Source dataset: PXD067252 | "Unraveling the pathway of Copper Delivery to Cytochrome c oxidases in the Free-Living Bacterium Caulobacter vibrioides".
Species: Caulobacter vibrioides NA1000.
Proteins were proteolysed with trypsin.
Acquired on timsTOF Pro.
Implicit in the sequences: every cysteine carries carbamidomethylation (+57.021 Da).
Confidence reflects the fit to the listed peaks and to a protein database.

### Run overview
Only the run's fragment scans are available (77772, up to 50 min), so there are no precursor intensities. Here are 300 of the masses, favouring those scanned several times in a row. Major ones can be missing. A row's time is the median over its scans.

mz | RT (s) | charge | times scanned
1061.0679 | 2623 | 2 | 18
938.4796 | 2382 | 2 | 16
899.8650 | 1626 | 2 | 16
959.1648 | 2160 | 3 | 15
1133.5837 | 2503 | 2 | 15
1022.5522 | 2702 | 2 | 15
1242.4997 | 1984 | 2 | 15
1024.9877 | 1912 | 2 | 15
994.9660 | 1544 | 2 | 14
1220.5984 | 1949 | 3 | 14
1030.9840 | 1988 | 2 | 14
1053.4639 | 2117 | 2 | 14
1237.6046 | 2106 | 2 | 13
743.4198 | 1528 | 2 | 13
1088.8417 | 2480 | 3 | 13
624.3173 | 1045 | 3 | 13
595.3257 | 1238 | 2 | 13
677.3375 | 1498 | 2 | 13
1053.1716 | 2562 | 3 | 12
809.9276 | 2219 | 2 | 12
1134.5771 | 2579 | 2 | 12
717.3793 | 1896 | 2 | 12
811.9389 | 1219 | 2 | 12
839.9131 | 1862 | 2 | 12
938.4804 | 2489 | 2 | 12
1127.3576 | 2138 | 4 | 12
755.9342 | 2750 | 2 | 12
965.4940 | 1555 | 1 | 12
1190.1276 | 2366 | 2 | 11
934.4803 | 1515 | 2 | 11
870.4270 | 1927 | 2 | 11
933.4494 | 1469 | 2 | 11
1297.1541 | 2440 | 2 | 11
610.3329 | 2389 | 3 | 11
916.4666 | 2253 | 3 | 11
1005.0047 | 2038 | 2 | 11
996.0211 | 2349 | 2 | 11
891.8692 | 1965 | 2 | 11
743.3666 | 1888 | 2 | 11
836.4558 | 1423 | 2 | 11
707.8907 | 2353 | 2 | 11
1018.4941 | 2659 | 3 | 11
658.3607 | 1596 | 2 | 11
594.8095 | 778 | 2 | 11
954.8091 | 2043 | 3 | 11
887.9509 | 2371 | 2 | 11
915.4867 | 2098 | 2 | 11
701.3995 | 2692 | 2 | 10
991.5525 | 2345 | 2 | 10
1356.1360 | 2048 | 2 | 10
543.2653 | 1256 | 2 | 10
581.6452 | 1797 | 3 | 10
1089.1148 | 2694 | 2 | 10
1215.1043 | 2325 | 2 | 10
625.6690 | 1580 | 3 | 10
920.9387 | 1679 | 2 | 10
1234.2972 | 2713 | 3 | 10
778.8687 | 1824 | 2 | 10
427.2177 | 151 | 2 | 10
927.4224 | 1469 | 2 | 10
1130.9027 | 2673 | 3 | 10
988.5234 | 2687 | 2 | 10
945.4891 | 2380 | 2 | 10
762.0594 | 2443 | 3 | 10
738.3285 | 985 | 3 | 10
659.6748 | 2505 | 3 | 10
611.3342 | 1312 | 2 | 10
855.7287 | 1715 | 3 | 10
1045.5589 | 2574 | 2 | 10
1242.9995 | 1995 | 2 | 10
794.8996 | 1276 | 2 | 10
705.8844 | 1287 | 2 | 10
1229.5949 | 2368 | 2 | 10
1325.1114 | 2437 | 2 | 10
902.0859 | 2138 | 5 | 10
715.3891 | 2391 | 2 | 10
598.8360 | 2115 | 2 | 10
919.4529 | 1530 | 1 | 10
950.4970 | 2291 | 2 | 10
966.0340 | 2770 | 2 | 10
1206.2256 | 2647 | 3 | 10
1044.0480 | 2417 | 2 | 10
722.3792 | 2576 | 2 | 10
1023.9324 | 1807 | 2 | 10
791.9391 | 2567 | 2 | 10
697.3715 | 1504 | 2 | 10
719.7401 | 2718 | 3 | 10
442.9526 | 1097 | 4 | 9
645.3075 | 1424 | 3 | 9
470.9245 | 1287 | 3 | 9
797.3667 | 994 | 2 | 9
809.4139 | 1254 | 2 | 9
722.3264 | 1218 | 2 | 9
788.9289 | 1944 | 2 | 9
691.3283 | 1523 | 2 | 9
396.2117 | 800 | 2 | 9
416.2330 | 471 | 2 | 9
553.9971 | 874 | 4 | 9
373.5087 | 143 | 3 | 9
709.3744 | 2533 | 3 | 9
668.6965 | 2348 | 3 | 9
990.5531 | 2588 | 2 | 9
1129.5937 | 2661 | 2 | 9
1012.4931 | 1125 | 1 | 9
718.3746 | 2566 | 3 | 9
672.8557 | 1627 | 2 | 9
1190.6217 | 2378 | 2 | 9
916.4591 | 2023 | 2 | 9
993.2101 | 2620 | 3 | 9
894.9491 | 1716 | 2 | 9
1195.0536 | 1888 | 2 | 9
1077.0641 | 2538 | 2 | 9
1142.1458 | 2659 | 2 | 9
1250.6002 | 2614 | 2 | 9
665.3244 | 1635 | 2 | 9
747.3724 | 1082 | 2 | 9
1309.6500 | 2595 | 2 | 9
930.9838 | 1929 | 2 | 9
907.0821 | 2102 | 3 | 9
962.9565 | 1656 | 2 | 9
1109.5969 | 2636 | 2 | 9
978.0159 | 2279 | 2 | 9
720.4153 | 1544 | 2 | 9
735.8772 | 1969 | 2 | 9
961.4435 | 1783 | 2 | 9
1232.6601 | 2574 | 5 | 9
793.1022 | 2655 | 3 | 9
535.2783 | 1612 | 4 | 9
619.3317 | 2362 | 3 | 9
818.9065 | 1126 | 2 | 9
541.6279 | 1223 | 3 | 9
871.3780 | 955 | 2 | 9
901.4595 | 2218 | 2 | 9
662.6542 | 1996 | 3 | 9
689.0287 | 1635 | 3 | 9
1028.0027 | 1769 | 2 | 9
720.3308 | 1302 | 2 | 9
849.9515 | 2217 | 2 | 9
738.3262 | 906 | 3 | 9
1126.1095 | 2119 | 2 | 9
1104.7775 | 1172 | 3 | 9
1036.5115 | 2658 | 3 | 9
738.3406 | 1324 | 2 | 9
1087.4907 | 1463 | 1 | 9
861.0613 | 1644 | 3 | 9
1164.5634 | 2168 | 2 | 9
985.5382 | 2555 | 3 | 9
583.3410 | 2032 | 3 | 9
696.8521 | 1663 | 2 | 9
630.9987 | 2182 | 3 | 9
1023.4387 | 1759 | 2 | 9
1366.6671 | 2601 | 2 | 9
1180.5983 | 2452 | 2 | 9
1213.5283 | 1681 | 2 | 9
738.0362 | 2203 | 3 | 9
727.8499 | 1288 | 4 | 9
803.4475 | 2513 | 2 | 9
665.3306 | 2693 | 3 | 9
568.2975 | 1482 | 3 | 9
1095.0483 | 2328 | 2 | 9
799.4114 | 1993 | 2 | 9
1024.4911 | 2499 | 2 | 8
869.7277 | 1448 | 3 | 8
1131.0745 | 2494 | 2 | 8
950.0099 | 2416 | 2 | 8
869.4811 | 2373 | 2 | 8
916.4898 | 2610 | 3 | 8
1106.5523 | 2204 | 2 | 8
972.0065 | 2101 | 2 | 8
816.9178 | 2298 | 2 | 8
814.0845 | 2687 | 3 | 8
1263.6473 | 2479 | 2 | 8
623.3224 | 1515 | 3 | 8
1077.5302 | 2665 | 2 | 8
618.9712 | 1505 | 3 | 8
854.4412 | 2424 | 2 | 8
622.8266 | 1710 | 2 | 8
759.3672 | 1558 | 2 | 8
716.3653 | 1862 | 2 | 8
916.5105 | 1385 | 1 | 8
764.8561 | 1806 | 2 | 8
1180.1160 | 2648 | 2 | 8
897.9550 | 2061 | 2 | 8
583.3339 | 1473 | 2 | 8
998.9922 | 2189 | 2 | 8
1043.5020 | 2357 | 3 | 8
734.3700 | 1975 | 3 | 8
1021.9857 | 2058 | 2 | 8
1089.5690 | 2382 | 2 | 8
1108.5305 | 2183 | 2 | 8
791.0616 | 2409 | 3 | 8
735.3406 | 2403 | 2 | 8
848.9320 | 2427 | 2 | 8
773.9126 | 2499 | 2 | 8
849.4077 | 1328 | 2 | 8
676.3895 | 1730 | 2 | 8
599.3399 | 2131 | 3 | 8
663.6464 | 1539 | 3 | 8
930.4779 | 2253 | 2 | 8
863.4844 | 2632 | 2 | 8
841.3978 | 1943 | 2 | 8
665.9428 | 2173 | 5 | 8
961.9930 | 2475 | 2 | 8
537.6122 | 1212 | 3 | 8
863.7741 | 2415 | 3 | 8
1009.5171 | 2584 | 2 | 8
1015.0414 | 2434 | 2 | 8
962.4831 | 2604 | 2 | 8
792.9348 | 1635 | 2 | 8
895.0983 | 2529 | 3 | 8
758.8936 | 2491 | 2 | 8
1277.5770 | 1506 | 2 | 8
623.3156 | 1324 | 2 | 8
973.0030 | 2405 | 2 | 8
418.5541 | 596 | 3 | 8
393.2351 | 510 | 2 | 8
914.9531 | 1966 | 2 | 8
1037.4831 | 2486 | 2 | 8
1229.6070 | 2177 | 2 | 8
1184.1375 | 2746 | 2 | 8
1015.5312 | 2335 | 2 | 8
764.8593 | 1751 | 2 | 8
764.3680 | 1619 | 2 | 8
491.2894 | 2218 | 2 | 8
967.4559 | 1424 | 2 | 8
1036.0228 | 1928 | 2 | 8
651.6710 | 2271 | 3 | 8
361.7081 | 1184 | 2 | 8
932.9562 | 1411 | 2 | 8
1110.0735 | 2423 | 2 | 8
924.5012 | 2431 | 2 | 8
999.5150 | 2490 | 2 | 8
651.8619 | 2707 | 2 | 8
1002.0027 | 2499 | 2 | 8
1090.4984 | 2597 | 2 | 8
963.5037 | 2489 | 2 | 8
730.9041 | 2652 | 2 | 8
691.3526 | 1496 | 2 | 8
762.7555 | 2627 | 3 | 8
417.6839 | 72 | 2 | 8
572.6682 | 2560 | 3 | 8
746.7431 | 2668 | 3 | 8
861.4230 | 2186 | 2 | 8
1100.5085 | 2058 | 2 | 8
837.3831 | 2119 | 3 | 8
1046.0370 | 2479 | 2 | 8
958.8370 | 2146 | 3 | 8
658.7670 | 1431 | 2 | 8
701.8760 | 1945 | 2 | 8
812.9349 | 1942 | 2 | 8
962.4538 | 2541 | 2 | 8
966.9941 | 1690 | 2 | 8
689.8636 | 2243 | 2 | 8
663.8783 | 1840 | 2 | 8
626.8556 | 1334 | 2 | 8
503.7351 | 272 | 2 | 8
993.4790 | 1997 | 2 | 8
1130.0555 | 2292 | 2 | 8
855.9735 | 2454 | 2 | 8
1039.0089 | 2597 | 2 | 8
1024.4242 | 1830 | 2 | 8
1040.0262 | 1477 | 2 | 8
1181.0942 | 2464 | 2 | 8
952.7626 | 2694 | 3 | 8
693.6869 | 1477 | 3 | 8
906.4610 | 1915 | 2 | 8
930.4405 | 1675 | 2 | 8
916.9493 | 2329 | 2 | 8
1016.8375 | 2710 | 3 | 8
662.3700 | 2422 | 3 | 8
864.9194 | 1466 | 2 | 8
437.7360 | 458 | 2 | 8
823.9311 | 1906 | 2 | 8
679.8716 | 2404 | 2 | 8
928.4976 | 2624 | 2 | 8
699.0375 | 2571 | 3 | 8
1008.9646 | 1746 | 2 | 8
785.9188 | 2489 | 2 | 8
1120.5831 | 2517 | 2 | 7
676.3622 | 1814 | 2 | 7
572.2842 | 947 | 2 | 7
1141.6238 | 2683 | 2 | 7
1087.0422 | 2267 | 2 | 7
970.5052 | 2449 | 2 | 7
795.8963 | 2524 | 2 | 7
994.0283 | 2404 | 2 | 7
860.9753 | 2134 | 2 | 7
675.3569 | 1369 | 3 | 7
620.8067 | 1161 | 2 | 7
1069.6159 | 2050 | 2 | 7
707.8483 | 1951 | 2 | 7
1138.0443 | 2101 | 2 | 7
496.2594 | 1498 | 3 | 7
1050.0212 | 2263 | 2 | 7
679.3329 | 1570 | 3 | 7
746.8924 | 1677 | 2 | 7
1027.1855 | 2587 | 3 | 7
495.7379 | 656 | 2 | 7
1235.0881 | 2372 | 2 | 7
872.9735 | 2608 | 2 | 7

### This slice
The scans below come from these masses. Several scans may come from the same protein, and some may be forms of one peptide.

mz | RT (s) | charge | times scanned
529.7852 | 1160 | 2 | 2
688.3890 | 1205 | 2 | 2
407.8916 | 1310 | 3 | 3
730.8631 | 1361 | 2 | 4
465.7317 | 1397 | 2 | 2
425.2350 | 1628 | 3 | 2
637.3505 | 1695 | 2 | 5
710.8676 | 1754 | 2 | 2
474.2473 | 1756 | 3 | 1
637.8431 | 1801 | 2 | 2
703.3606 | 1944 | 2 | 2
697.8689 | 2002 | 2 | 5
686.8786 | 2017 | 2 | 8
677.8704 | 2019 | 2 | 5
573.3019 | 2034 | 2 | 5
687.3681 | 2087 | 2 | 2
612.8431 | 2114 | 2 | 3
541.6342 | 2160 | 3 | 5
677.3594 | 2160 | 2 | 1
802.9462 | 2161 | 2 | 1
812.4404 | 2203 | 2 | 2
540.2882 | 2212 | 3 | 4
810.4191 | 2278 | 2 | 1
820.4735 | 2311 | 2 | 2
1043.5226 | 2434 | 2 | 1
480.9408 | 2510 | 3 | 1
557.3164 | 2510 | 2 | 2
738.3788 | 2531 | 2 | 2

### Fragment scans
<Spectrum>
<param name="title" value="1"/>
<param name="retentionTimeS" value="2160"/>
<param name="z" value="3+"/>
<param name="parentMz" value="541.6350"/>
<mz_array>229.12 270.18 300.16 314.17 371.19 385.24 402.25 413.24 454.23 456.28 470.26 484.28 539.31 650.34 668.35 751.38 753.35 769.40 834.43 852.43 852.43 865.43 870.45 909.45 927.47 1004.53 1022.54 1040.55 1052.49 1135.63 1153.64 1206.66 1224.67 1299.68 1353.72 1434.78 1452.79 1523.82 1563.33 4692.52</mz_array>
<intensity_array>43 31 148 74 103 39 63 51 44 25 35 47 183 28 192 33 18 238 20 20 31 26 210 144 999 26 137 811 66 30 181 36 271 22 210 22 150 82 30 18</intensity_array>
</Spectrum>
First choice: VAVEAILGTTEHNIR, 99%
Source protein: OmpW family outer membrane cation channel (ompW, A0A0H3C811)
Fragment matches:
* 402.25 = y3
* 539.31 = y4
* 668.35 = y5
* 769.40 = y6
* 870.45 = y7
* 927.47 = y8
* 1040.55 = y9
* 1153.64 = y10
* 1224.67 = y11
* 1353.72 = y12
* 1452.79 = y13
* 1523.82 = y14
* 270.18 = b3
* 470.26 = b5
* 650.34 = y5-H2O
* 852.43 = y7-H2O
* 909.45 = y8-H2O
* 1022.54 = y9-H2O
* 1135.63 = y10-H2O
* 1206.66 = y11-H2O
* 1434.78 = y13-H2O
* 229.12 = int. VE
* 300.16 = int. AVE
* 314.17 = int. EAI
* 371.19 = int. AVEA
* 385.24 = int. ILGT
* 413.24 = int. VEAI

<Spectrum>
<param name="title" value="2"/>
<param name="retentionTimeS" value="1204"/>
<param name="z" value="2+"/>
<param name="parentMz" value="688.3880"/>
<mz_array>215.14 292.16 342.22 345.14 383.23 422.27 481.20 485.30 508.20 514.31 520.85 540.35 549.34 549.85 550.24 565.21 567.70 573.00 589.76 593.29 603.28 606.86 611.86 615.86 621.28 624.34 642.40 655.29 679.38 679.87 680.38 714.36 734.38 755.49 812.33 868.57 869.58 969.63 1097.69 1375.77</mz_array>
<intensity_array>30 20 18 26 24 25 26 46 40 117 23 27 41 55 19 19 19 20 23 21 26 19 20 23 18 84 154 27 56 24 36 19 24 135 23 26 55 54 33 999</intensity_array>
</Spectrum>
First choice: YDGATLIKPNRK, 99%
Source protein: Bifunctional protein HldE (hldE, Q9A2C5)
Fragment matches:
* 514.31 = y4
* 642.40 = y5
* 755.49 = y6
* 868.57 = y7
* 969.63 = y8
* 1097.69 = y10
* 549.34 = y10 2+
* 606.86 = y11 2+
* 508.20 = b5
* 621.28 = b6
* 734.38 = b7
* 540.35 = y10-H2O 2+
* 603.28 = b6-H2O
* 593.29 = a6
* 679.38 = p-H2O 2+
* 679.87 = p-NH3 2+
* 1375.77 = p
* 345.14 = int. DGAT
* 549.85 = y10 2+ M+1

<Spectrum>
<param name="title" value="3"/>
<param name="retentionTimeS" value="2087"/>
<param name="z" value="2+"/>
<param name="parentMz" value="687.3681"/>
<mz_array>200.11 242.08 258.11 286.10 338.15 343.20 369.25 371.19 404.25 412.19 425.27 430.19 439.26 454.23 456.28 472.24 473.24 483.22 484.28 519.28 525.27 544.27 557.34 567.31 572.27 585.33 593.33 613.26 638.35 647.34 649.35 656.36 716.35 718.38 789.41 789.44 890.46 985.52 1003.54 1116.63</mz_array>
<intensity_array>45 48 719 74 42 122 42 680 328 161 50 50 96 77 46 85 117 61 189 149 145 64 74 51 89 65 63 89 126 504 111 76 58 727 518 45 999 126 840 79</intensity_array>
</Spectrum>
First choice: DAAILTAAGAN(+0.98)SGLK, 99%
Source protein: OmpW family outer membrane cation channel (ompW, A0A0H3C811)
Fragment matches:
* 404.25 = y4
* 519.28 = y5
* 647.34 = y7
* 718.38 = y8
* 789.41 = y9
* 890.46 = y10
* 1003.54 = y11
* 1116.63 = y12
* 258.11 = b3
* 371.19 = b4
* 484.28 = b5
* 585.33 = b6
* 656.36 = b7
* 985.52 = y11-H2O
* 567.31 = b6-H2O
* 638.35 = b7-H2O
* 343.20 = a4
* 456.28 = a5

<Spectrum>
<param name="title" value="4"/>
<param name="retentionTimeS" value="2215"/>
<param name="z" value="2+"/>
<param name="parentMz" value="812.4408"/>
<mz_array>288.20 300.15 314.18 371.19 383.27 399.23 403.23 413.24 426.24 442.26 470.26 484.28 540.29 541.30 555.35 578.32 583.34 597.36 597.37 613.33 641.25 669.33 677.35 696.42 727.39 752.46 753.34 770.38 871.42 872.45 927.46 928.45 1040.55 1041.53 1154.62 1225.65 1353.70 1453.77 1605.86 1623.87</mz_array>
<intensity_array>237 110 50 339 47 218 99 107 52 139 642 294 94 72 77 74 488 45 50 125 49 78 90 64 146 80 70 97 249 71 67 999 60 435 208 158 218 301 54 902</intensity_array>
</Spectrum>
Compared with scan 1, this peptide measures about 0.98 Da heavier. The peaks in common include that scan's b5. Moved by the same mass: that scan's y3 to 403.23, y4 to 540.29, y5 to 669.33, y6 to 770.38, y7 to 871.42.
First choice: VAVEAILGTTEHN(+0.98)IR, 98%
Source protein: OmpW family outer membrane cation channel (ompW, A0A0H3C811)
Fragment matches:
* 288.20 = y2
* 403.23 = y3
* 540.29 = y4
* 669.33 = y5
* 770.38 = y6
* 871.42 = y7
* 928.45 = y8
* 1041.53 = y9
* 1154.62 = y10
* 1225.65 = y11
* 613.33 = y11 2+
* 1453.77 = y13
* 727.39 = y13 2+
* 399.23 = b4
* 470.26 = b5
* 583.34 = b6
* 696.42 = b7
* 753.34 = y6-NH3
* 442.26 = a5
* 555.35 = a6
* 1623.87 = p
* 300.15 = int. AVE
* 371.19 = int. AVEA
* 413.24 = int. VEAI

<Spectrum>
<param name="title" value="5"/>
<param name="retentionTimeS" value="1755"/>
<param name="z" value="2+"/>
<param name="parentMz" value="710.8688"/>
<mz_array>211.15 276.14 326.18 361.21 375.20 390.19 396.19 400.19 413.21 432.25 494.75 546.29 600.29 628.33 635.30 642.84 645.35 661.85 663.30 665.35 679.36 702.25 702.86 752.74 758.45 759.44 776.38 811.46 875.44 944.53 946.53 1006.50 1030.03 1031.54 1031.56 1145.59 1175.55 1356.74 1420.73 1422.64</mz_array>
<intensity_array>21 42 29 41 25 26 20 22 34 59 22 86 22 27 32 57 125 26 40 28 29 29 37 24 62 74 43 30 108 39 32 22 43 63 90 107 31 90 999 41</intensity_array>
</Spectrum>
First choice: M(+15.99)KNSWLVNADVK, 99%
Source protein: OmpW family outer membrane cation channel (ompW, A0A0H3C811)
Fragment matches:
* 361.21 = y3
* 432.25 = y4
* 546.29 = y5
* 645.35 = y6
* 758.45 = y7
* 944.53 = y8
* 1031.56 = y9
* 1145.59 = y10
* 276.14 = b2
* 390.19 = b3
* 663.30 = b5
* 776.38 = b6
* 875.44 = b7
* 1175.55 = b10
* 628.33 = y6-NH3
* 811.46 = b7-CH4SO
* 635.30 = a5
* 1420.73 = p
* 400.19 = int. VNAD

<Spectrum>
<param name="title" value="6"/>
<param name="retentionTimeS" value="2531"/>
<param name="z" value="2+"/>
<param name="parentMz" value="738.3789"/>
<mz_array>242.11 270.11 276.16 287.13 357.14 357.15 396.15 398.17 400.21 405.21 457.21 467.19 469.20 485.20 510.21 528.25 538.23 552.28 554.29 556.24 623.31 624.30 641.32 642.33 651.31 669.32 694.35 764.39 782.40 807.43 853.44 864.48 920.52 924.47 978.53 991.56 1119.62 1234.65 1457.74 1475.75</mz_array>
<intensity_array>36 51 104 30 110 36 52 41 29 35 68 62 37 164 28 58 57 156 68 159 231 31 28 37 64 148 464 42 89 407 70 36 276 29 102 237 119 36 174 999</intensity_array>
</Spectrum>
First choice: SPGDGAALLAAFETR, 99%
Source protein: Bifunctional protein HldE (hldE, Q9A2C5)
Fragment matches:
* 276.16 = y2
* 405.21 = y3
* 552.28 = y4
* 623.31 = y5
* 694.35 = y6
* 807.43 = y7
* 920.52 = y8
* 991.56 = y9
* 1119.62 = y11
* 1234.65 = y12
* 242.11 = b3
* 357.14 = b4
* 485.20 = b6
* 556.24 = b7
* 669.32 = b8
* 782.40 = b9
* 853.44 = b10
* 924.47 = b11
* 396.15 = b5-H2O
* 467.19 = b6-H2O
* 538.23 = b7-H2O
* 651.31 = b8-H2O
* 764.39 = b9-H2O
* 457.21 = a6
* 1475.75 = p
* 270.11 = int. PGD
* 398.17 = int. PGDGA
* 469.20 = int. PGDGAA

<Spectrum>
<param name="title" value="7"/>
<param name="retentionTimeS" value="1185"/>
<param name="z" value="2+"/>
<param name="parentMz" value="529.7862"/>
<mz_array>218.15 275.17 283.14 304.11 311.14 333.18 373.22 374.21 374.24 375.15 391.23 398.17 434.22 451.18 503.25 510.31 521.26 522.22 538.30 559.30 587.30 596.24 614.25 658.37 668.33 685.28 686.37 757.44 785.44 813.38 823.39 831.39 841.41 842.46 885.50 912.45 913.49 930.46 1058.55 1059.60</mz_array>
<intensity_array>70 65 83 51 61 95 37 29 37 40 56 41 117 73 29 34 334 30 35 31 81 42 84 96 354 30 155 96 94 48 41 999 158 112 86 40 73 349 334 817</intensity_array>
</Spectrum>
First choice: KVYFSTDAK, 90%
Source protein: OmpW family outer membrane cation channel (ompW, A0A0H3C811)
Fragment matches:
* 218.15 = y2
* 333.18 = y3
* 434.22 = y4
* 521.26 = y5
* 668.33 = y6
* 831.39 = y7
* 930.46 = y8
* 391.23 = b3
* 538.30 = b4
* 841.41 = b7
* 912.45 = b8
* 503.25 = y5-H2O
* 813.38 = y7-H2O
* 373.22 = b3-H2O
* 374.21 = b3-NH3
* 510.31 = a4
* 1058.55 = p
* 283.14 = int. YF-CO
* 304.11 = int. STD
* 311.14 = int. YF
* 375.15 = int. STDA
* 398.17 = int. YFS
* 451.18 = int. FSTD
Probably co-isolated: LREGMVVGAK (2+), giving y3 275.17, y4 374.24, b5 587.30, b6 686.37, b7 785.44, b8 842.46, b9 913.49

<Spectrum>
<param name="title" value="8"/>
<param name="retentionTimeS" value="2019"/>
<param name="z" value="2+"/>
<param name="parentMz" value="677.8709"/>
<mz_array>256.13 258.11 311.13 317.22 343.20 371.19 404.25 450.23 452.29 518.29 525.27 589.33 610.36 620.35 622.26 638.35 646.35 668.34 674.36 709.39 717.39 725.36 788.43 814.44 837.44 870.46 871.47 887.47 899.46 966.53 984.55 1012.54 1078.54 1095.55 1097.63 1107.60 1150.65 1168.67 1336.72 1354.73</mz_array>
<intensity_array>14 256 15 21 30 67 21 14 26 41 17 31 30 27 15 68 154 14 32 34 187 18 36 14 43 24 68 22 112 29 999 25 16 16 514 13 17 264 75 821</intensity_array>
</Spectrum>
Relative to scan 3, the neutral mass is about 18.99 Da lighter. The peaks in common include that scan's b3, b4 and y4. Shifted by that mass: that scan's y10 to 871.47, y11 to 984.55, y12 to 1097.63.
First choice: DAAILT(-18.01)AAGANSGLK, 90%
Source protein: OmpW family outer membrane cation channel (ompW, A0A0H3C811)
Fragment matches:
* 317.22 = y3
* 404.25 = y4
* 518.29 = y5
* 589.33 = y6
* 646.35 = y7
* 717.39 = y8
* 788.43 = y9
* 871.47 = y10
* 984.55 = y11
* 1097.63 = y12
* 1168.67 = y13
* 620.35 = y14 2+
* 258.11 = b3
* 371.19 = b4
* 638.35 = b7
* 709.39 = b8
* 837.44 = b10
* 1095.55 = b13
* 966.53 = y11-H2O
* 1150.65 = y13-H2O
* 343.20 = a4
* 610.36 = a7
* 1354.73 = p

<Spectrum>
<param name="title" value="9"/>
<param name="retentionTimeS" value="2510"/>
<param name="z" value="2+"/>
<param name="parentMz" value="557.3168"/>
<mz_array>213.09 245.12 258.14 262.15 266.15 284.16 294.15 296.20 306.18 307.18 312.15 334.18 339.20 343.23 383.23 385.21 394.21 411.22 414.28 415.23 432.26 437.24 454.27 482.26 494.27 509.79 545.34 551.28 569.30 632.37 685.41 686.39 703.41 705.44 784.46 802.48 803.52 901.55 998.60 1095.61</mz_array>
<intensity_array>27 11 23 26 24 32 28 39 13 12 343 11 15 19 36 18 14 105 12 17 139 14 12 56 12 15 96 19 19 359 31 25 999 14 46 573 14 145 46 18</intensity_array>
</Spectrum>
First choice: DPVVASIGLSR, 99%
Source protein: OmpW family outer membrane cation channel (ompW, A0A0H3C811)
Fragment matches:
* 262.15 = y2
* 432.26 = y4
* 545.34 = y5
* 632.37 = y6
* 703.41 = y7
* 802.48 = y8
* 901.55 = y9
* 998.60 = y10
* 213.09 = b2
* 312.15 = b3
* 411.22 = b4
* 482.26 = b5
* 569.30 = b6
* 245.12 = y2-NH3
* 415.23 = y4-NH3
* 686.39 = y7-NH3
* 784.46 = y8-H2O
* 294.15 = b3-H2O
* 551.28 = b6-H2O
* 284.16 = a3
* 383.23 = a4
* 258.14 = int. VAS
* 296.20 = int. PVV

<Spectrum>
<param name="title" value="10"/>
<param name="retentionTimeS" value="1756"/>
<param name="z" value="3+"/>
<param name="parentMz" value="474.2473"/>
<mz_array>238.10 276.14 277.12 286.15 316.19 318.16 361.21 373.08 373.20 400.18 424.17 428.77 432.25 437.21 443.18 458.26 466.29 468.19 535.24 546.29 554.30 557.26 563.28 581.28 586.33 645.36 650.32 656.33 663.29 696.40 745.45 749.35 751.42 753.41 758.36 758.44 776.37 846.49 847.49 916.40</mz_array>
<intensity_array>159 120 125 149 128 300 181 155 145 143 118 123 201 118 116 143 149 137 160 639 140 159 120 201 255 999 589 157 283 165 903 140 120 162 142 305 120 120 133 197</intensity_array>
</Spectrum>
Same neutral mass as scan 5, at another charge and at about the same time. The peaks in common include scan 5's b2, b5, b6, y3, y4, y5, y6 and y7.
First choice: M(+15.99)KNSWLVNADVK, 99%
Source protein: OmpW family outer membrane cation channel (ompW, A0A0H3C811)
Fragment matches:
* 361.21 = y3
* 432.25 = y4
* 546.29 = y5
* 645.36 = y6
* 758.44 = y7
* 276.14 = b2
* 663.29 = b5
* 776.37 = b6
* 758.36 = b6-H2O
* 400.18 = int. VNAD

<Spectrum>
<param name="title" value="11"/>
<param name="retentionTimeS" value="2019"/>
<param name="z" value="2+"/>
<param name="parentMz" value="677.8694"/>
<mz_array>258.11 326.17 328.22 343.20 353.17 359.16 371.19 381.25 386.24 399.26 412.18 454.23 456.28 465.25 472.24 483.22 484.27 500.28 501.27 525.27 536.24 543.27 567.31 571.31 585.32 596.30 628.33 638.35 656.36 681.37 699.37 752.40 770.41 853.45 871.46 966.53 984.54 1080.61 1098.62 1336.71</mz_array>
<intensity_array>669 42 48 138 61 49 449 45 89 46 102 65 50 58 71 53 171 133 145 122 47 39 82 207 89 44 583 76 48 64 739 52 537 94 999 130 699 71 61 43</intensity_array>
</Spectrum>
Same precursor as scan 8 and at about the same time. A modification may sit on another residue here, which would move the fragments between the two sites. Shared peaks include scan 8's b3, b4, y10 and y11.
First choice: DAAILTAAGANS(-18.01)GLK, 85%; something unlisted, 15%
Source protein: OmpW family outer membrane cation channel (ompW, A0A0H3C811)
Fragment matches:
* 386.24 = y4
* 500.28 = y5
* 571.31 = y6
* 628.33 = y7
* 699.37 = y8
* 770.41 = y9
* 871.46 = y10
* 984.54 = y11
* 258.11 = b3
* 371.19 = b4
* 484.27 = b5
* 585.32 = b6
* 656.36 = b7
* 681.37 = y8-H2O
* 752.40 = y9-H2O
* 853.45 = y10-H2O
* 966.53 = y11-H2O
* 1080.61 = y12-NH3
* 567.31 = b6-H2O
* 638.35 = b7-H2O
* 343.20 = a4
* 456.28 = a5
* 328.22 = int. ILT
* 399.26 = int. AILT

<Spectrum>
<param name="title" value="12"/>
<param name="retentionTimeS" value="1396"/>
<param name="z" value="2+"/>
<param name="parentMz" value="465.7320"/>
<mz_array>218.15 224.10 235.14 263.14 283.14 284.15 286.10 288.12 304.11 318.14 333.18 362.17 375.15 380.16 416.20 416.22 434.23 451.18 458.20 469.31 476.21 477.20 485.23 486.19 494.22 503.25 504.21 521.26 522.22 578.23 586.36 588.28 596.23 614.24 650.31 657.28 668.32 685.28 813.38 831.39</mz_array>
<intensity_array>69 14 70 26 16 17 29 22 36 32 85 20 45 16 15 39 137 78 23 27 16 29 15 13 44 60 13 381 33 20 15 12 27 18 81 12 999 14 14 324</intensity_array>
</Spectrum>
Against scan 7, the neutral mass is about 128.11 Da lighter. Shared peaks include that scan's y2, y3, y4, y5, y6 and y7.
First choice: VYFSTDAK, 99%
Source protein: OmpW family outer membrane cation channel (ompW, A0A0H3C811)
Fragment matches:
* 218.15 = y2
* 333.18 = y3
* 434.23 = y4
* 521.26 = y5
* 668.32 = y6
* 831.39 = y7
* 416.20 = y7 2+
* 263.14 = b2
* 416.22 = y4-H2O
* 503.25 = y5-H2O
* 650.31 = y6-H2O
* 813.38 = y7-H2O
* 235.14 = a2
* 286.10 = int. STD-H2O
* 288.12 = int. TDA
* 304.11 = int. STD
* 375.15 = int. STDA
* 451.18 = int. FSTD

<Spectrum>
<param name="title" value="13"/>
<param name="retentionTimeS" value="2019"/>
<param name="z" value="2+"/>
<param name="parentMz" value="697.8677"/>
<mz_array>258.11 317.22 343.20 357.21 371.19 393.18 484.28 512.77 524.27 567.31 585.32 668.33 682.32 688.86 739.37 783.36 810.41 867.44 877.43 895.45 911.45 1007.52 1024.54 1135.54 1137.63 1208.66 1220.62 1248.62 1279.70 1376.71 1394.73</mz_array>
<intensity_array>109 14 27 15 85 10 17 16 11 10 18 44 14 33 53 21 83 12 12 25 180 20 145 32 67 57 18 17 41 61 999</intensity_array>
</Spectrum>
First choice: unassigned

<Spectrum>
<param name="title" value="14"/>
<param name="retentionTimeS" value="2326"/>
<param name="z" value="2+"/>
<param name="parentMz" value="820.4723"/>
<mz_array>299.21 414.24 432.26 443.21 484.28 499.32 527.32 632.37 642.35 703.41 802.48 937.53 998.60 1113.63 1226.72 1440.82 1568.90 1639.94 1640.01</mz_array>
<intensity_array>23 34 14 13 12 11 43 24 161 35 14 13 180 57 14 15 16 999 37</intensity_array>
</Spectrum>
Against scan 9, the neutral mass is about 526.31 Da heavier. The peaks in common include scan 9's y4, y6, y7, y8 and y10. Moved by the same mass: scan 9's b4 to 937.53 (b9 here).
First choice: AKVDLDPVVASIGLSR, 99%
Source protein: OmpW family outer membrane cation channel (ompW, A0A0H3C811)
Fragment matches:
* 432.26 = y4
* 632.37 = y6
* 703.41 = y7
* 802.48 = y8
* 998.60 = y10
* 1113.63 = y11
* 1226.72 = y12
* 1440.82 = y14
* 1568.90 = y15
* 299.21 = b3
* 414.24 = b4
* 527.32 = b5
* 642.35 = b6
* 937.53 = b9
* 499.32 = a5
* 1639.94 = p
* 443.21 = int. VDLD

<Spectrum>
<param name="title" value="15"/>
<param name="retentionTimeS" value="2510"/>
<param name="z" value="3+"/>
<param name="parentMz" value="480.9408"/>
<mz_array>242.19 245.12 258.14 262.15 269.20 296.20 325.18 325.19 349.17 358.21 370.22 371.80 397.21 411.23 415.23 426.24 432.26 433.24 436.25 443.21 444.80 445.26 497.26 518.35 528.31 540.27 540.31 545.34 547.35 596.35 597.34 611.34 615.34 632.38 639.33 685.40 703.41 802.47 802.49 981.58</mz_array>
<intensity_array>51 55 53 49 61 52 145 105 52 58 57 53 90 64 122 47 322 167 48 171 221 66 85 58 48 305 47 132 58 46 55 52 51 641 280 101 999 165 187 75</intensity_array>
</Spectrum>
Compared with scan 14, the neutral mass is about 199.13 Da lighter. Recurring here: that scan's y4, y6, y7 and y8. Moved by the same mass: that scan's b6 to 443.21 (b4 here).
First choice: VDLDPVVASIGLSR, 99%
Source protein: OmpW family outer membrane cation channel (ompW, A0A0H3C811)
Fragment matches:
* 262.15 = y2
* 432.26 = y4
* 545.34 = y5
* 632.38 = y6
* 703.41 = y7
* 802.47 = y8
* 443.21 = b4
* 540.27 = b5
* 639.33 = b6
* 245.12 = y2-NH3
* 358.21 = y3-NH3
* 415.23 = y4-NH3
* 528.31 = y5-NH3
* 615.34 = y6-NH3
* 685.40 = y7-H2O
* 981.58 = y10-NH3
* 296.20 = int. PVV
* 411.23 = int. DPVV

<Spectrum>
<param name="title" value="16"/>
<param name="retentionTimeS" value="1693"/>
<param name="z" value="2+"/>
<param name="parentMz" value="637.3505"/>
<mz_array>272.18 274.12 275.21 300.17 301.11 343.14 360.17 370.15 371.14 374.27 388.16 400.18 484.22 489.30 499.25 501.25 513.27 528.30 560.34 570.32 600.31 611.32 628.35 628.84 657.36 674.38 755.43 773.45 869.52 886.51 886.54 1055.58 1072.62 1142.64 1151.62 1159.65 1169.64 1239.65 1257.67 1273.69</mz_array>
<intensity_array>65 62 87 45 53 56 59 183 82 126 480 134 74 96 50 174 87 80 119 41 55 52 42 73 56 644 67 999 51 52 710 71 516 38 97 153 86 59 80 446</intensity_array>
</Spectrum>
First choice: NSWLVNADVKK, 99%
Source protein: OmpW family outer membrane cation channel (ompW, A0A0H3C811)
Fragment matches:
* 275.21 = y2
* 374.27 = y3
* 489.30 = y4
* 560.34 = y5
* 674.38 = y6
* 773.45 = y7
* 886.54 = y8
* 1072.62 = y9
* 1159.65 = y10
* 388.16 = b3
* 501.25 = b4
* 600.31 = b5
* 657.36 = y6-NH3
* 869.52 = y8-NH3
* 528.30 = y9-NH3 2+
* 370.15 = b3-H2O
* 371.14 = b3-NH3
* 484.22 = b4-NH3
* 360.17 = a3
* 628.35 = p-H2O 2+
* 1273.69 = p
* 274.12 = int. SW
* 301.11 = int. NAD
* 400.18 = int. VNAD

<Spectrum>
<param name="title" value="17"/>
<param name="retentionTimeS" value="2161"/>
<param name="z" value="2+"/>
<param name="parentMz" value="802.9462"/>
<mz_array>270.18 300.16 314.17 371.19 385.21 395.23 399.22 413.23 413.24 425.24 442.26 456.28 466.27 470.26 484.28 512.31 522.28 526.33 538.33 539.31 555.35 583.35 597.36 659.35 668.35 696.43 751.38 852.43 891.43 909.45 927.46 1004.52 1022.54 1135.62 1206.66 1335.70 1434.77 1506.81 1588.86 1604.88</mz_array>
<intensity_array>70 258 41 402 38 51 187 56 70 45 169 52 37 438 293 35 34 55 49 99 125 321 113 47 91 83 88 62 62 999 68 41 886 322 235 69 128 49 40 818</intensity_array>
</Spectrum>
First choice: VAVEAILGTT(-18.01)EHNIR, 40%; VAVEAILGTTE(-18.01)HNIR, 40%; VAVEAILGT(-18.01)TEHNIR, 5%
Source protein: OmpW family outer membrane cation channel (ompW, A0A0H3C811)
Fragment matches (best match):
* 539.31 = y4
* 668.35 = y5
* 751.38 = y6
* 852.43 = y7
* 909.45 = y8
* 1022.54 = y9
* 1135.62 = y10
* 1206.66 = y11
* 1335.70 = y12
* 1434.77 = y13
* 270.18 = b3
* 399.22 = b4
* 470.26 = b5
* 583.35 = b6
* 696.43 = b7
* 659.35 = b13 2+
* 522.28 = y4-NH3
* 1004.52 = y9-H2O
* 442.26 = a5
* 555.35 = a6
* 1604.88 = p
* 300.16 = int. AVE
* 314.17 = int. EAI
* 371.19 = int. AVEA

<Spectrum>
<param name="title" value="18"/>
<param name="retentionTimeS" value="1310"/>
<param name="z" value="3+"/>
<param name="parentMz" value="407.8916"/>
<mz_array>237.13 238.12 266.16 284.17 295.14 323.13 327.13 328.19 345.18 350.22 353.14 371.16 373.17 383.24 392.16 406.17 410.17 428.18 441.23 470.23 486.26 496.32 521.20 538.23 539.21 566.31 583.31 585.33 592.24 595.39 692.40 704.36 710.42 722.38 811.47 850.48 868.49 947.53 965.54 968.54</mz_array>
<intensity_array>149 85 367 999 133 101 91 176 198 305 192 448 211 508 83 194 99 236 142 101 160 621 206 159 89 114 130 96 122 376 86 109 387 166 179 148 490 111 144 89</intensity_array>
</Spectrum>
First choice: AQGPGTDVLVHK, 99%
Source protein: OmpW family outer membrane cation channel (ompW, A0A0H3C811)
Fragment matches:
* 284.17 = y2
* 383.24 = y3
* 496.32 = y4
* 595.39 = y5
* 710.42 = y6
* 811.47 = y7
* 868.49 = y8
* 965.54 = y9
* 266.16 = y2-H2O
* 692.40 = y6-H2O
* 850.48 = y8-H2O
* 947.53 = y9-H2O
* 237.13 = int. VH
* 328.19 = int. DVL
* 350.22 = int. LVH
* 371.16 = int. PGTD
* 373.17 = int. GTDV
* 470.23 = int. PGTDV
* 583.31 = int. PGTDVL

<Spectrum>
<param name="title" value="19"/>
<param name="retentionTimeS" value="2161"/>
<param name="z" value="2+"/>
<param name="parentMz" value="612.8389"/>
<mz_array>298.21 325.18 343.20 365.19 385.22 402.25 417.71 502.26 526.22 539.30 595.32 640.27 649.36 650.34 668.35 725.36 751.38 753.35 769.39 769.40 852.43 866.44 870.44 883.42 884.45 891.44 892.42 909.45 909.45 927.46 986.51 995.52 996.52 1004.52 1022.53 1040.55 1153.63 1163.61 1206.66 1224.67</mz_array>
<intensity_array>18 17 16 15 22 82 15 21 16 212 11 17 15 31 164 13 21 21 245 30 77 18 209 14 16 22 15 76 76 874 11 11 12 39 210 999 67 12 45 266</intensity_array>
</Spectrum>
Compared with scan 1, this peptide measures about 398.22 Da lighter. Recurring here: scan 1's y3, y4, y5, y6, y7, y8, y9 and y10.
First choice: AILGTTEHNIR, 99%
Source protein: OmpW family outer membrane cation channel (ompW, A0A0H3C811)
Fragment matches:
* 402.25 = y3
* 539.30 = y4
* 668.35 = y5
* 769.39 = y6
* 870.44 = y7
* 927.46 = y8
* 1040.55 = y9
* 1153.63 = y10
* 298.21 = b3
* 385.22 = y3-NH3
* 650.34 = y5-H2O
* 852.43 = y7-H2O
* 909.45 = y8-H2O
* 1022.53 = y9-H2O
* 1224.67 = p
* 365.19 = int. HNI

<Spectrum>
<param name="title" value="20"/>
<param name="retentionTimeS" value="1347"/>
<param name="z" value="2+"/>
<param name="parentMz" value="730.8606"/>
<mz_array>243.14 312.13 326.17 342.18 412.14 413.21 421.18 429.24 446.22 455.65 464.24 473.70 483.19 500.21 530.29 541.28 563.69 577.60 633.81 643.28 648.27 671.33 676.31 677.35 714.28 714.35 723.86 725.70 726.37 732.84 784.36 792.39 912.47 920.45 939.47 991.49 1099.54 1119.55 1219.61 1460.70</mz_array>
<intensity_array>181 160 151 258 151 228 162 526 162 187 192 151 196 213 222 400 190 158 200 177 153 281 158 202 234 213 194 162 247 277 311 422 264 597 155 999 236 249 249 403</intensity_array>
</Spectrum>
First choice: AAGAAQAQDFTPNAK, 99%
Source protein: OmpW family outer membrane cation channel (ompW, A0A0H3C811)
Fragment matches:
* 429.24 = y4
* 530.29 = y5
* 792.39 = y7
* 920.45 = y8
* 991.49 = y9
* 1119.55 = y10
* 342.18 = b5
* 541.28 = b7
* 784.36 = b9

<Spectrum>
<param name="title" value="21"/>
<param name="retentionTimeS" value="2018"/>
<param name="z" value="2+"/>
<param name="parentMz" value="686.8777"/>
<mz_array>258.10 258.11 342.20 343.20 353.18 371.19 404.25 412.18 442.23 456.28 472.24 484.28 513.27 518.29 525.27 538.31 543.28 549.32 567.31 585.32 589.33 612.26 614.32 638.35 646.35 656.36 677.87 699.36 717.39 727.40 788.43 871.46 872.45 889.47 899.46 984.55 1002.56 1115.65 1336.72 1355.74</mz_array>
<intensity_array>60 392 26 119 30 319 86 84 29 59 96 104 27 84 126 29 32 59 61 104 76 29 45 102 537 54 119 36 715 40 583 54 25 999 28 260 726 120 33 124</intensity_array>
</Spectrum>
Relative to scan 3, this peptide measures about 0.98 Da lighter. The peaks in common include that scan's b3, b4, b5, b6, b7 and y4. Shifted by that mass: scan 3's y5 to 518.29, y7 to 646.35, y8 to 717.39, y9 to 788.43, y10 to 889.47.
First choice: DAAILTAAGANSGLK, 99%
Source protein: OmpW family outer membrane cation channel (ompW, A0A0H3C811)
Fragment matches:
* 404.25 = y4
* 518.29 = y5
* 589.33 = y6
* 646.35 = y7
* 717.39 = y8
* 788.43 = y9
* 889.47 = y10
* 1002.56 = y11
* 1115.65 = y12
* 258.11 = b3
* 371.19 = b4
* 484.28 = b5
* 585.32 = b6
* 656.36 = b7
* 727.40 = b8
* 871.46 = y10-H2O
* 872.45 = y10-NH3
* 984.55 = y11-H2O
* 549.32 = y12-H2O 2+
* 353.18 = b4-H2O
* 567.31 = b6-H2O
* 638.35 = b7-H2O
* 343.20 = a4
* 456.28 = a5
* 677.87 = p-H2O 2+

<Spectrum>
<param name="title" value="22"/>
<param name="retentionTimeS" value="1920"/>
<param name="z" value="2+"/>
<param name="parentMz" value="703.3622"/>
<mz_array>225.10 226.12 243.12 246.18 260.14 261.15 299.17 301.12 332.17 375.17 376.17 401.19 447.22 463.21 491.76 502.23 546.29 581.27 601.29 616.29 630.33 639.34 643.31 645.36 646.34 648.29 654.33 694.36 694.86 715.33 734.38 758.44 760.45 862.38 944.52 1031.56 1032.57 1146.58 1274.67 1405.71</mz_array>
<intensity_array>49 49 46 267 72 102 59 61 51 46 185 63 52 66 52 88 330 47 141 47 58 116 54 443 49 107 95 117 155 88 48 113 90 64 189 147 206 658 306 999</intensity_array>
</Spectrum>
Against scan 10, this peptide measures about 15.01 Da lighter. Shared peaks include scan 10's y5, y6 and y7. Moved by the same mass: scan 10's b5 to 648.29.
First choice: MKN(+0.98)SWLVNADVK, 99%
Source protein: OmpW family outer membrane cation channel (ompW, A0A0H3C811)
Fragment matches:
* 246.18 = y2
* 546.29 = y5
* 645.36 = y6
* 758.44 = y7
* 944.52 = y8
* 1031.56 = y9
* 1146.58 = y10
* 1274.67 = y11
* 260.14 = b2
* 375.17 = b3
* 648.29 = b5
* 243.12 = b2-NH3
* 694.36 = p-H2O 2+
* 1405.71 = p
* 301.12 = int. NAD
* 502.23 = int. N(+0.98)SWL
* 694.86 = p-H2O 2+ M+1

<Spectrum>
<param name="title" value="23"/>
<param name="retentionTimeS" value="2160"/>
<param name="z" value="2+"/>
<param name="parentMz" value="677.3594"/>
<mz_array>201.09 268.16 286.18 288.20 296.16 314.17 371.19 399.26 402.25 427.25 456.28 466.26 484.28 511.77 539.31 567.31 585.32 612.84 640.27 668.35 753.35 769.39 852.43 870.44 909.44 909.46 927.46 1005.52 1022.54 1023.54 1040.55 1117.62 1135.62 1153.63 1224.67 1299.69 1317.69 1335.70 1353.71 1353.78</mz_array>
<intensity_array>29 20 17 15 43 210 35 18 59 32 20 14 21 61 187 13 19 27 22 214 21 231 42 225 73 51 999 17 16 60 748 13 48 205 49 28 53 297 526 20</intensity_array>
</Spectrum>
Relative to scan 19, this peptide measures about 129.04 Da heavier. The peaks in common include scan 19's y3, y4, y5, y6, y7, y8, y9 and y10. Shifted by that mass: that scan's b3 to 427.25 (b4 here).
First choice: EAILGTTEHNIR, 99%
Source protein: OmpW family outer membrane cation channel (ompW, A0A0H3C811)
Fragment matches:
* 288.20 = y2
* 402.25 = y3
* 539.31 = y4
* 668.35 = y5
* 769.39 = y6
* 870.44 = y7
* 927.46 = y8
* 1040.55 = y9
* 1153.63 = y10
* 1224.67 = y11
* 612.84 = y11 2+
* 201.09 = b2
* 314.17 = b3
* 427.25 = b4
* 484.28 = b5
* 585.32 = b6
* 852.43 = y7-H2O
* 909.46 = y8-H2O
* 1022.54 = y9-H2O
* 511.77 = y9-H2O 2+
* 1135.62 = y10-H2O
* 296.16 = b3-H2O
* 466.26 = b5-H2O
* 567.31 = b6-H2O
* 286.18 = a3
* 399.26 = a4
* 456.28 = a5
* 1353.71 = p

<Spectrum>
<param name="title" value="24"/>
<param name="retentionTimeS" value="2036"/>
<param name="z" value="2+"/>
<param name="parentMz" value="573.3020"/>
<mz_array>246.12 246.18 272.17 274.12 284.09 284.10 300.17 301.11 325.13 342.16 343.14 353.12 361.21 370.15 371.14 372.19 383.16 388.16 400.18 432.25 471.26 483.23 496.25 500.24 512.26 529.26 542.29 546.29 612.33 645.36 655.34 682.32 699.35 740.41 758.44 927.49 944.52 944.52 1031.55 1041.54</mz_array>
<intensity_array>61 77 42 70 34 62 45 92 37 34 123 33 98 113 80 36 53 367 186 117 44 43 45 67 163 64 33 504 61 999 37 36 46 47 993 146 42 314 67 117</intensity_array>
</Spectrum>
Relative to scan 16, this peptide measures about 128.10 Da lighter. Shared peaks include that scan's b3. Shifted by that mass: that scan's y3 to 246.18 (y2 here), y4 to 361.21 (y3 here), y5 to 432.25 (y4 here), y6 to 546.29 (y5 here), y7 to 645.36 (y6 here).
First choice: NSWLVNADVK, 99%
Source protein: OmpW family outer membrane cation channel (ompW, A0A0H3C811)
Fragment matches:
* 246.18 = y2
* 361.21 = y3
* 432.25 = y4
* 546.29 = y5
* 645.36 = y6
* 758.44 = y7
* 944.52 = y8
* 1031.55 = y9
* 388.16 = b3
* 529.26 = y5-NH3
* 927.49 = y8-NH3
* 370.15 = b3-H2O
* 371.14 = b3-NH3
* 483.23 = b4-H2O
* 246.12 = int. SW-CO
* 272.17 = int. WL-CO
* 274.12 = int. SW
* 300.17 = int. WL
* 301.11 = int. NAD
* 400.18 = int. VNAD

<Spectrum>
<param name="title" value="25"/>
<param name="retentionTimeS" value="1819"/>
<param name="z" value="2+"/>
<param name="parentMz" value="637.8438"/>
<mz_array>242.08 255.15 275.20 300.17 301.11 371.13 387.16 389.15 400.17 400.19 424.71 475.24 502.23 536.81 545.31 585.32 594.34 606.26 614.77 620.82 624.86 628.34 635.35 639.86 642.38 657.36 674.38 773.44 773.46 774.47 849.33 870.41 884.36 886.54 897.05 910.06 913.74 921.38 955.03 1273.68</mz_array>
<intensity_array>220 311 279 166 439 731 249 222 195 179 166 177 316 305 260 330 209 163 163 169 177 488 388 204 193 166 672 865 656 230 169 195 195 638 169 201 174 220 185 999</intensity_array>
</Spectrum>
Compared with scan 16, this peptide measures about 0.99 Da heavier. Recurring here: scan 16's y2, y6, y7 and y8. Moved by the same mass: scan 16's b3 to 389.15, b4 to 502.23.
First choice: N(+0.98)SWLVNADVKK, 98%
Source protein: OmpW family outer membrane cation channel (ompW, A0A0H3C811)
Fragment matches:
* 275.20 = y2
* 674.38 = y6
* 773.46 = y7
* 886.54 = y8
* 536.81 = y9 2+
* 389.15 = b3
* 502.23 = b4
* 657.36 = y6-NH3
* 371.13 = b3-H2O
* 884.36 = b8-NH3
* 301.11 = int. NAD

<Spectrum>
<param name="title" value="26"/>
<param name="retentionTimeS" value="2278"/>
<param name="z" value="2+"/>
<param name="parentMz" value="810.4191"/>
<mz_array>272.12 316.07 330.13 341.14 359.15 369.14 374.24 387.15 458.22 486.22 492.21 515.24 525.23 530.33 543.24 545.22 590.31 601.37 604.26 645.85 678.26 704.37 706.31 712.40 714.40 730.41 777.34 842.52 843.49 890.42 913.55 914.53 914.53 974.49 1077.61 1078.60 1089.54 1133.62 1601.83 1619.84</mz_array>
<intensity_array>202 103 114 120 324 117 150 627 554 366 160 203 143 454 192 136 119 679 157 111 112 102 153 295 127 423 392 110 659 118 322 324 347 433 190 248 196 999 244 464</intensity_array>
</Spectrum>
First choice: VDDGVGYALQ(+0.98)AGVNIK, 99%
Source protein: OmpW family outer membrane cation channel (ompW, A0A0H3C811)
Fragment matches:
* 374.24 = y3
* 530.33 = y5
* 601.37 = y6
* 730.41 = y7
* 843.49 = y8
* 914.53 = y9
* 645.85 = y13 2+
* 330.13 = b3
* 387.15 = b4
* 486.22 = b5
* 543.24 = b6
* 706.31 = b7
* 777.34 = b8
* 890.42 = b9
* 369.14 = b4-H2O
* 525.23 = b6-H2O
* 458.22 = a5
* 1619.84 = p

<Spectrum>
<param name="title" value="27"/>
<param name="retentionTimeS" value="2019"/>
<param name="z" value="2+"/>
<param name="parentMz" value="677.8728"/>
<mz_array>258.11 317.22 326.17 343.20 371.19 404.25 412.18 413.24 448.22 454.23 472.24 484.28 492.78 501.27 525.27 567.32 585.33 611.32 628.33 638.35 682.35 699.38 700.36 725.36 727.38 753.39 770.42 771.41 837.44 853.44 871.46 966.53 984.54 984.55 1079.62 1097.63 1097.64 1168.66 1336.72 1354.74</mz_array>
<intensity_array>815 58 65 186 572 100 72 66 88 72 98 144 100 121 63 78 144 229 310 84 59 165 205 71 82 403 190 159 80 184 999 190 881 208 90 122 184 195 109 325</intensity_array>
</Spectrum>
Same neutral mass and time as scan 8, whose b7, b10, y3, y4, y10, y11, y12 and y13 recur. So it is probably the same peptide, although on its own this scan gives no match.
First choice: no reliable match

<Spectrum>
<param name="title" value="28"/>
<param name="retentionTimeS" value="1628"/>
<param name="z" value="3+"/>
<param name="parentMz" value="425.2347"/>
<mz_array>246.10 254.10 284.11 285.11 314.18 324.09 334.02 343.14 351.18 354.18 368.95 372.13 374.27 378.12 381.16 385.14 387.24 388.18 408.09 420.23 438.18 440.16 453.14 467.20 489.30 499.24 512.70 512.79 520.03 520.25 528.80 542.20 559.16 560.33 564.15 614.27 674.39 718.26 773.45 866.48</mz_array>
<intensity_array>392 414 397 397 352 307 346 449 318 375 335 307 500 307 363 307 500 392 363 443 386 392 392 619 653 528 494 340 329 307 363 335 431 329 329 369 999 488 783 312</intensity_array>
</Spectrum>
Same neutral mass as scan 16, in a different charge state. The peaks in common include that scan's y3, y4, y5, y6 and y7.
First choice: NSWLVNADVKK, 99%
Source protein: OmpW family outer membrane cation channel (ompW, A0A0H3C811)
Fragment matches:
* 374.27 = y3
* 489.30 = y4
* 560.33 = y5
* 674.39 = y6
* 773.45 = y7
* 387.24 = y7 2+

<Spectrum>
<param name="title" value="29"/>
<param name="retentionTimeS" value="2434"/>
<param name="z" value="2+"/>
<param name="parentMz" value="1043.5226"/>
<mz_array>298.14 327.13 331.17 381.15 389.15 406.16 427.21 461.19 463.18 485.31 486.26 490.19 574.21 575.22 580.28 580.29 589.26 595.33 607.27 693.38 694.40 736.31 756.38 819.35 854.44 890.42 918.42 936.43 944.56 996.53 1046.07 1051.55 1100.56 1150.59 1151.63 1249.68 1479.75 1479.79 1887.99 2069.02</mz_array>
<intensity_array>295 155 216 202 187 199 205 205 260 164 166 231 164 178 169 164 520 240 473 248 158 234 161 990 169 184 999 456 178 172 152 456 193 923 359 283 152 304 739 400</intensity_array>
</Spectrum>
First choice: GADYTVETVVGSDVVLGYGGK, 90%
Source protein: Bifunctional protein HldE (hldE, Q9A2C5)
Fragment matches:
* 693.38 = y7
* 1051.55 = y11
* 1150.59 = y12
* 1249.68 = y13
* 1479.79 = y15
* 607.27 = b6
* 736.31 = b7
* 936.43 = b9
* 389.15 = b4-H2O
* 490.19 = b5-H2O
* 589.26 = b6-H2O
* 819.35 = b8-H2O
* 918.42 = b9-H2O

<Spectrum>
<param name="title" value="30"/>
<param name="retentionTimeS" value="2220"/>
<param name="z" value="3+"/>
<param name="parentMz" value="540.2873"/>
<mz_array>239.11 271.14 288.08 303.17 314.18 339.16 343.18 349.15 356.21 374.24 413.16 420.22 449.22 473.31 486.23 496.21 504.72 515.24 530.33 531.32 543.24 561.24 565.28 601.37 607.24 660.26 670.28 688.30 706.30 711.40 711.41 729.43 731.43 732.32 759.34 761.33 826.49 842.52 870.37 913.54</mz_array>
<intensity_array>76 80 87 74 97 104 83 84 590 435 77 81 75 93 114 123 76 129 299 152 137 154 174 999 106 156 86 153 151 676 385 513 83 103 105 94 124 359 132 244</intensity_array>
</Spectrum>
Relative to scan 26, this peptide measures about 0.98 Da lighter. Recurring here: that scan's b6, b7, y3, y5 and y6. Moved by the same mass: that scan's y7 to 729.43, y8 to 842.52, y9 to 913.54.
First choice: VDDGVGYALQAGVNIK, 99%
Source protein: OmpW family outer membrane cation channel (ompW, A0A0H3C811)
Fragment matches:
* 374.24 = y3
* 473.31 = y4
* 530.33 = y5
* 601.37 = y6
* 729.43 = y7
* 842.52 = y8
* 913.54 = y9
* 543.24 = b6
* 706.30 = b7
* 688.30 = b7-H2O
* 759.34 = b8-H2O
* 515.24 = a6
* 271.14 = int. GVN

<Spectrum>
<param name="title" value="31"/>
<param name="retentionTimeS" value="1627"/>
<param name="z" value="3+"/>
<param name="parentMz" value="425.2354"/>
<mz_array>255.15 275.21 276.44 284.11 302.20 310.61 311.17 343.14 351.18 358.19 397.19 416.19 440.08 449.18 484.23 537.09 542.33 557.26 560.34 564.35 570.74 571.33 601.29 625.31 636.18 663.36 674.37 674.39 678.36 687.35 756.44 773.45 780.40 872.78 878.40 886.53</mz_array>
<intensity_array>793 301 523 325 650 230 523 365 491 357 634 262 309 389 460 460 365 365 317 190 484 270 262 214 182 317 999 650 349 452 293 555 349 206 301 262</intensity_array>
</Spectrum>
The same neutral mass as scan 16, in a different charge state. Recurring here: that scan's y2, y5, y6, y7 and y8.
First choice: NSWLVNADVKK, 99%
Source protein: OmpW family outer membrane cation channel (ompW, A0A0H3C811)
Fragment matches:
* 275.21 = y2
* 560.34 = y5
* 674.37 = y6
* 773.45 = y7
* 886.53 = y8
* 542.33 = y5-H2O
* 571.33 = y10-H2O 2+

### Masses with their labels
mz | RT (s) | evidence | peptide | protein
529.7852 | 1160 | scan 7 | KVYFSTDAK | ompW
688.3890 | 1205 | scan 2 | YDGATLIKPNRK | hldE
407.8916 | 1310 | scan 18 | AQGPGTDVLVHK | ompW
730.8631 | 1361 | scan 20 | AAGAAQAQDFTPNAK | ompW
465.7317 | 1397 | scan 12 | VYFSTDAK | ompW
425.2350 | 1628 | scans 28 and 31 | NSWLVNADVKK | ompW
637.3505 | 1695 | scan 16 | NSWLVNADVKK | ompW
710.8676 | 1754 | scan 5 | M(+15.99)KNSWLVNADVK | ompW
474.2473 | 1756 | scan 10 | M(+15.99)KNSWLVNADVK | ompW
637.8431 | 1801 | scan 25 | N(+0.98)SWLVNADVKK | ompW
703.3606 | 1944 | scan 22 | MKN(+0.98)SWLVNADVK | ompW
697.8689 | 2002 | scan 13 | not assigned | -
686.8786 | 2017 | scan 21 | DAAILTAAGANSGLK | ompW
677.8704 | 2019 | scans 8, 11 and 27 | DAAILT(-18.01)AAGANSGLK | ompW
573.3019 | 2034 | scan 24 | NSWLVNADVK | ompW
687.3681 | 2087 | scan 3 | DAAILTAAGAN(+0.98)SGLK | ompW
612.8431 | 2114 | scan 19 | AILGTTEHNIR | ompW
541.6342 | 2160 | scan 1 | VAVEAILGTTEHNIR | ompW
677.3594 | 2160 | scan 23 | EAILGTTEHNIR | ompW
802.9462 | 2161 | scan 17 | VAVEAILGTT(-18.01)EHNIR (site uncertain) | ompW
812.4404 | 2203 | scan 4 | VAVEAILGTTEHN(+0.98)IR | ompW
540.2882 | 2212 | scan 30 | VDDGVGYALQAGVNIK | ompW
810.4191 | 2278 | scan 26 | VDDGVGYALQ(+0.98)AGVNIK | ompW
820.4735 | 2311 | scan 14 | AKVDLDPVVASIGLSR | ompW
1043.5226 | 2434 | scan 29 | GADYTVETVVGSDVVLGYGGK | hldE
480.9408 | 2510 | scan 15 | VDLDPVVASIGLSR | ompW
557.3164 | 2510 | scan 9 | DPVVASIGLSR | ompW
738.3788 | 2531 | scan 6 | SPGDGAALLAAFETR | hldE

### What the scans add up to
- Scans 1, 3, 4, 5, 7, 8, 9, 10, 11, 12, 14, 15, 16, 17, 18, 19, 20, 21, 22, 23, 24, 25, 26, 28, 30 and 31: 15 peptides of OmpW family outer membrane cation channel (ompW, A0A0H3C811). These scans cover residues 15-29, 46-60, 81-107, 153-189 and 197-212 of its 214 residues.
- Scans 2, 6 and 29: 3 peptides of Bifunctional protein HldE (hldE, Q9A2C5). These scans cover residues 130-144, 192-203 and 442-462 of its 483 residues.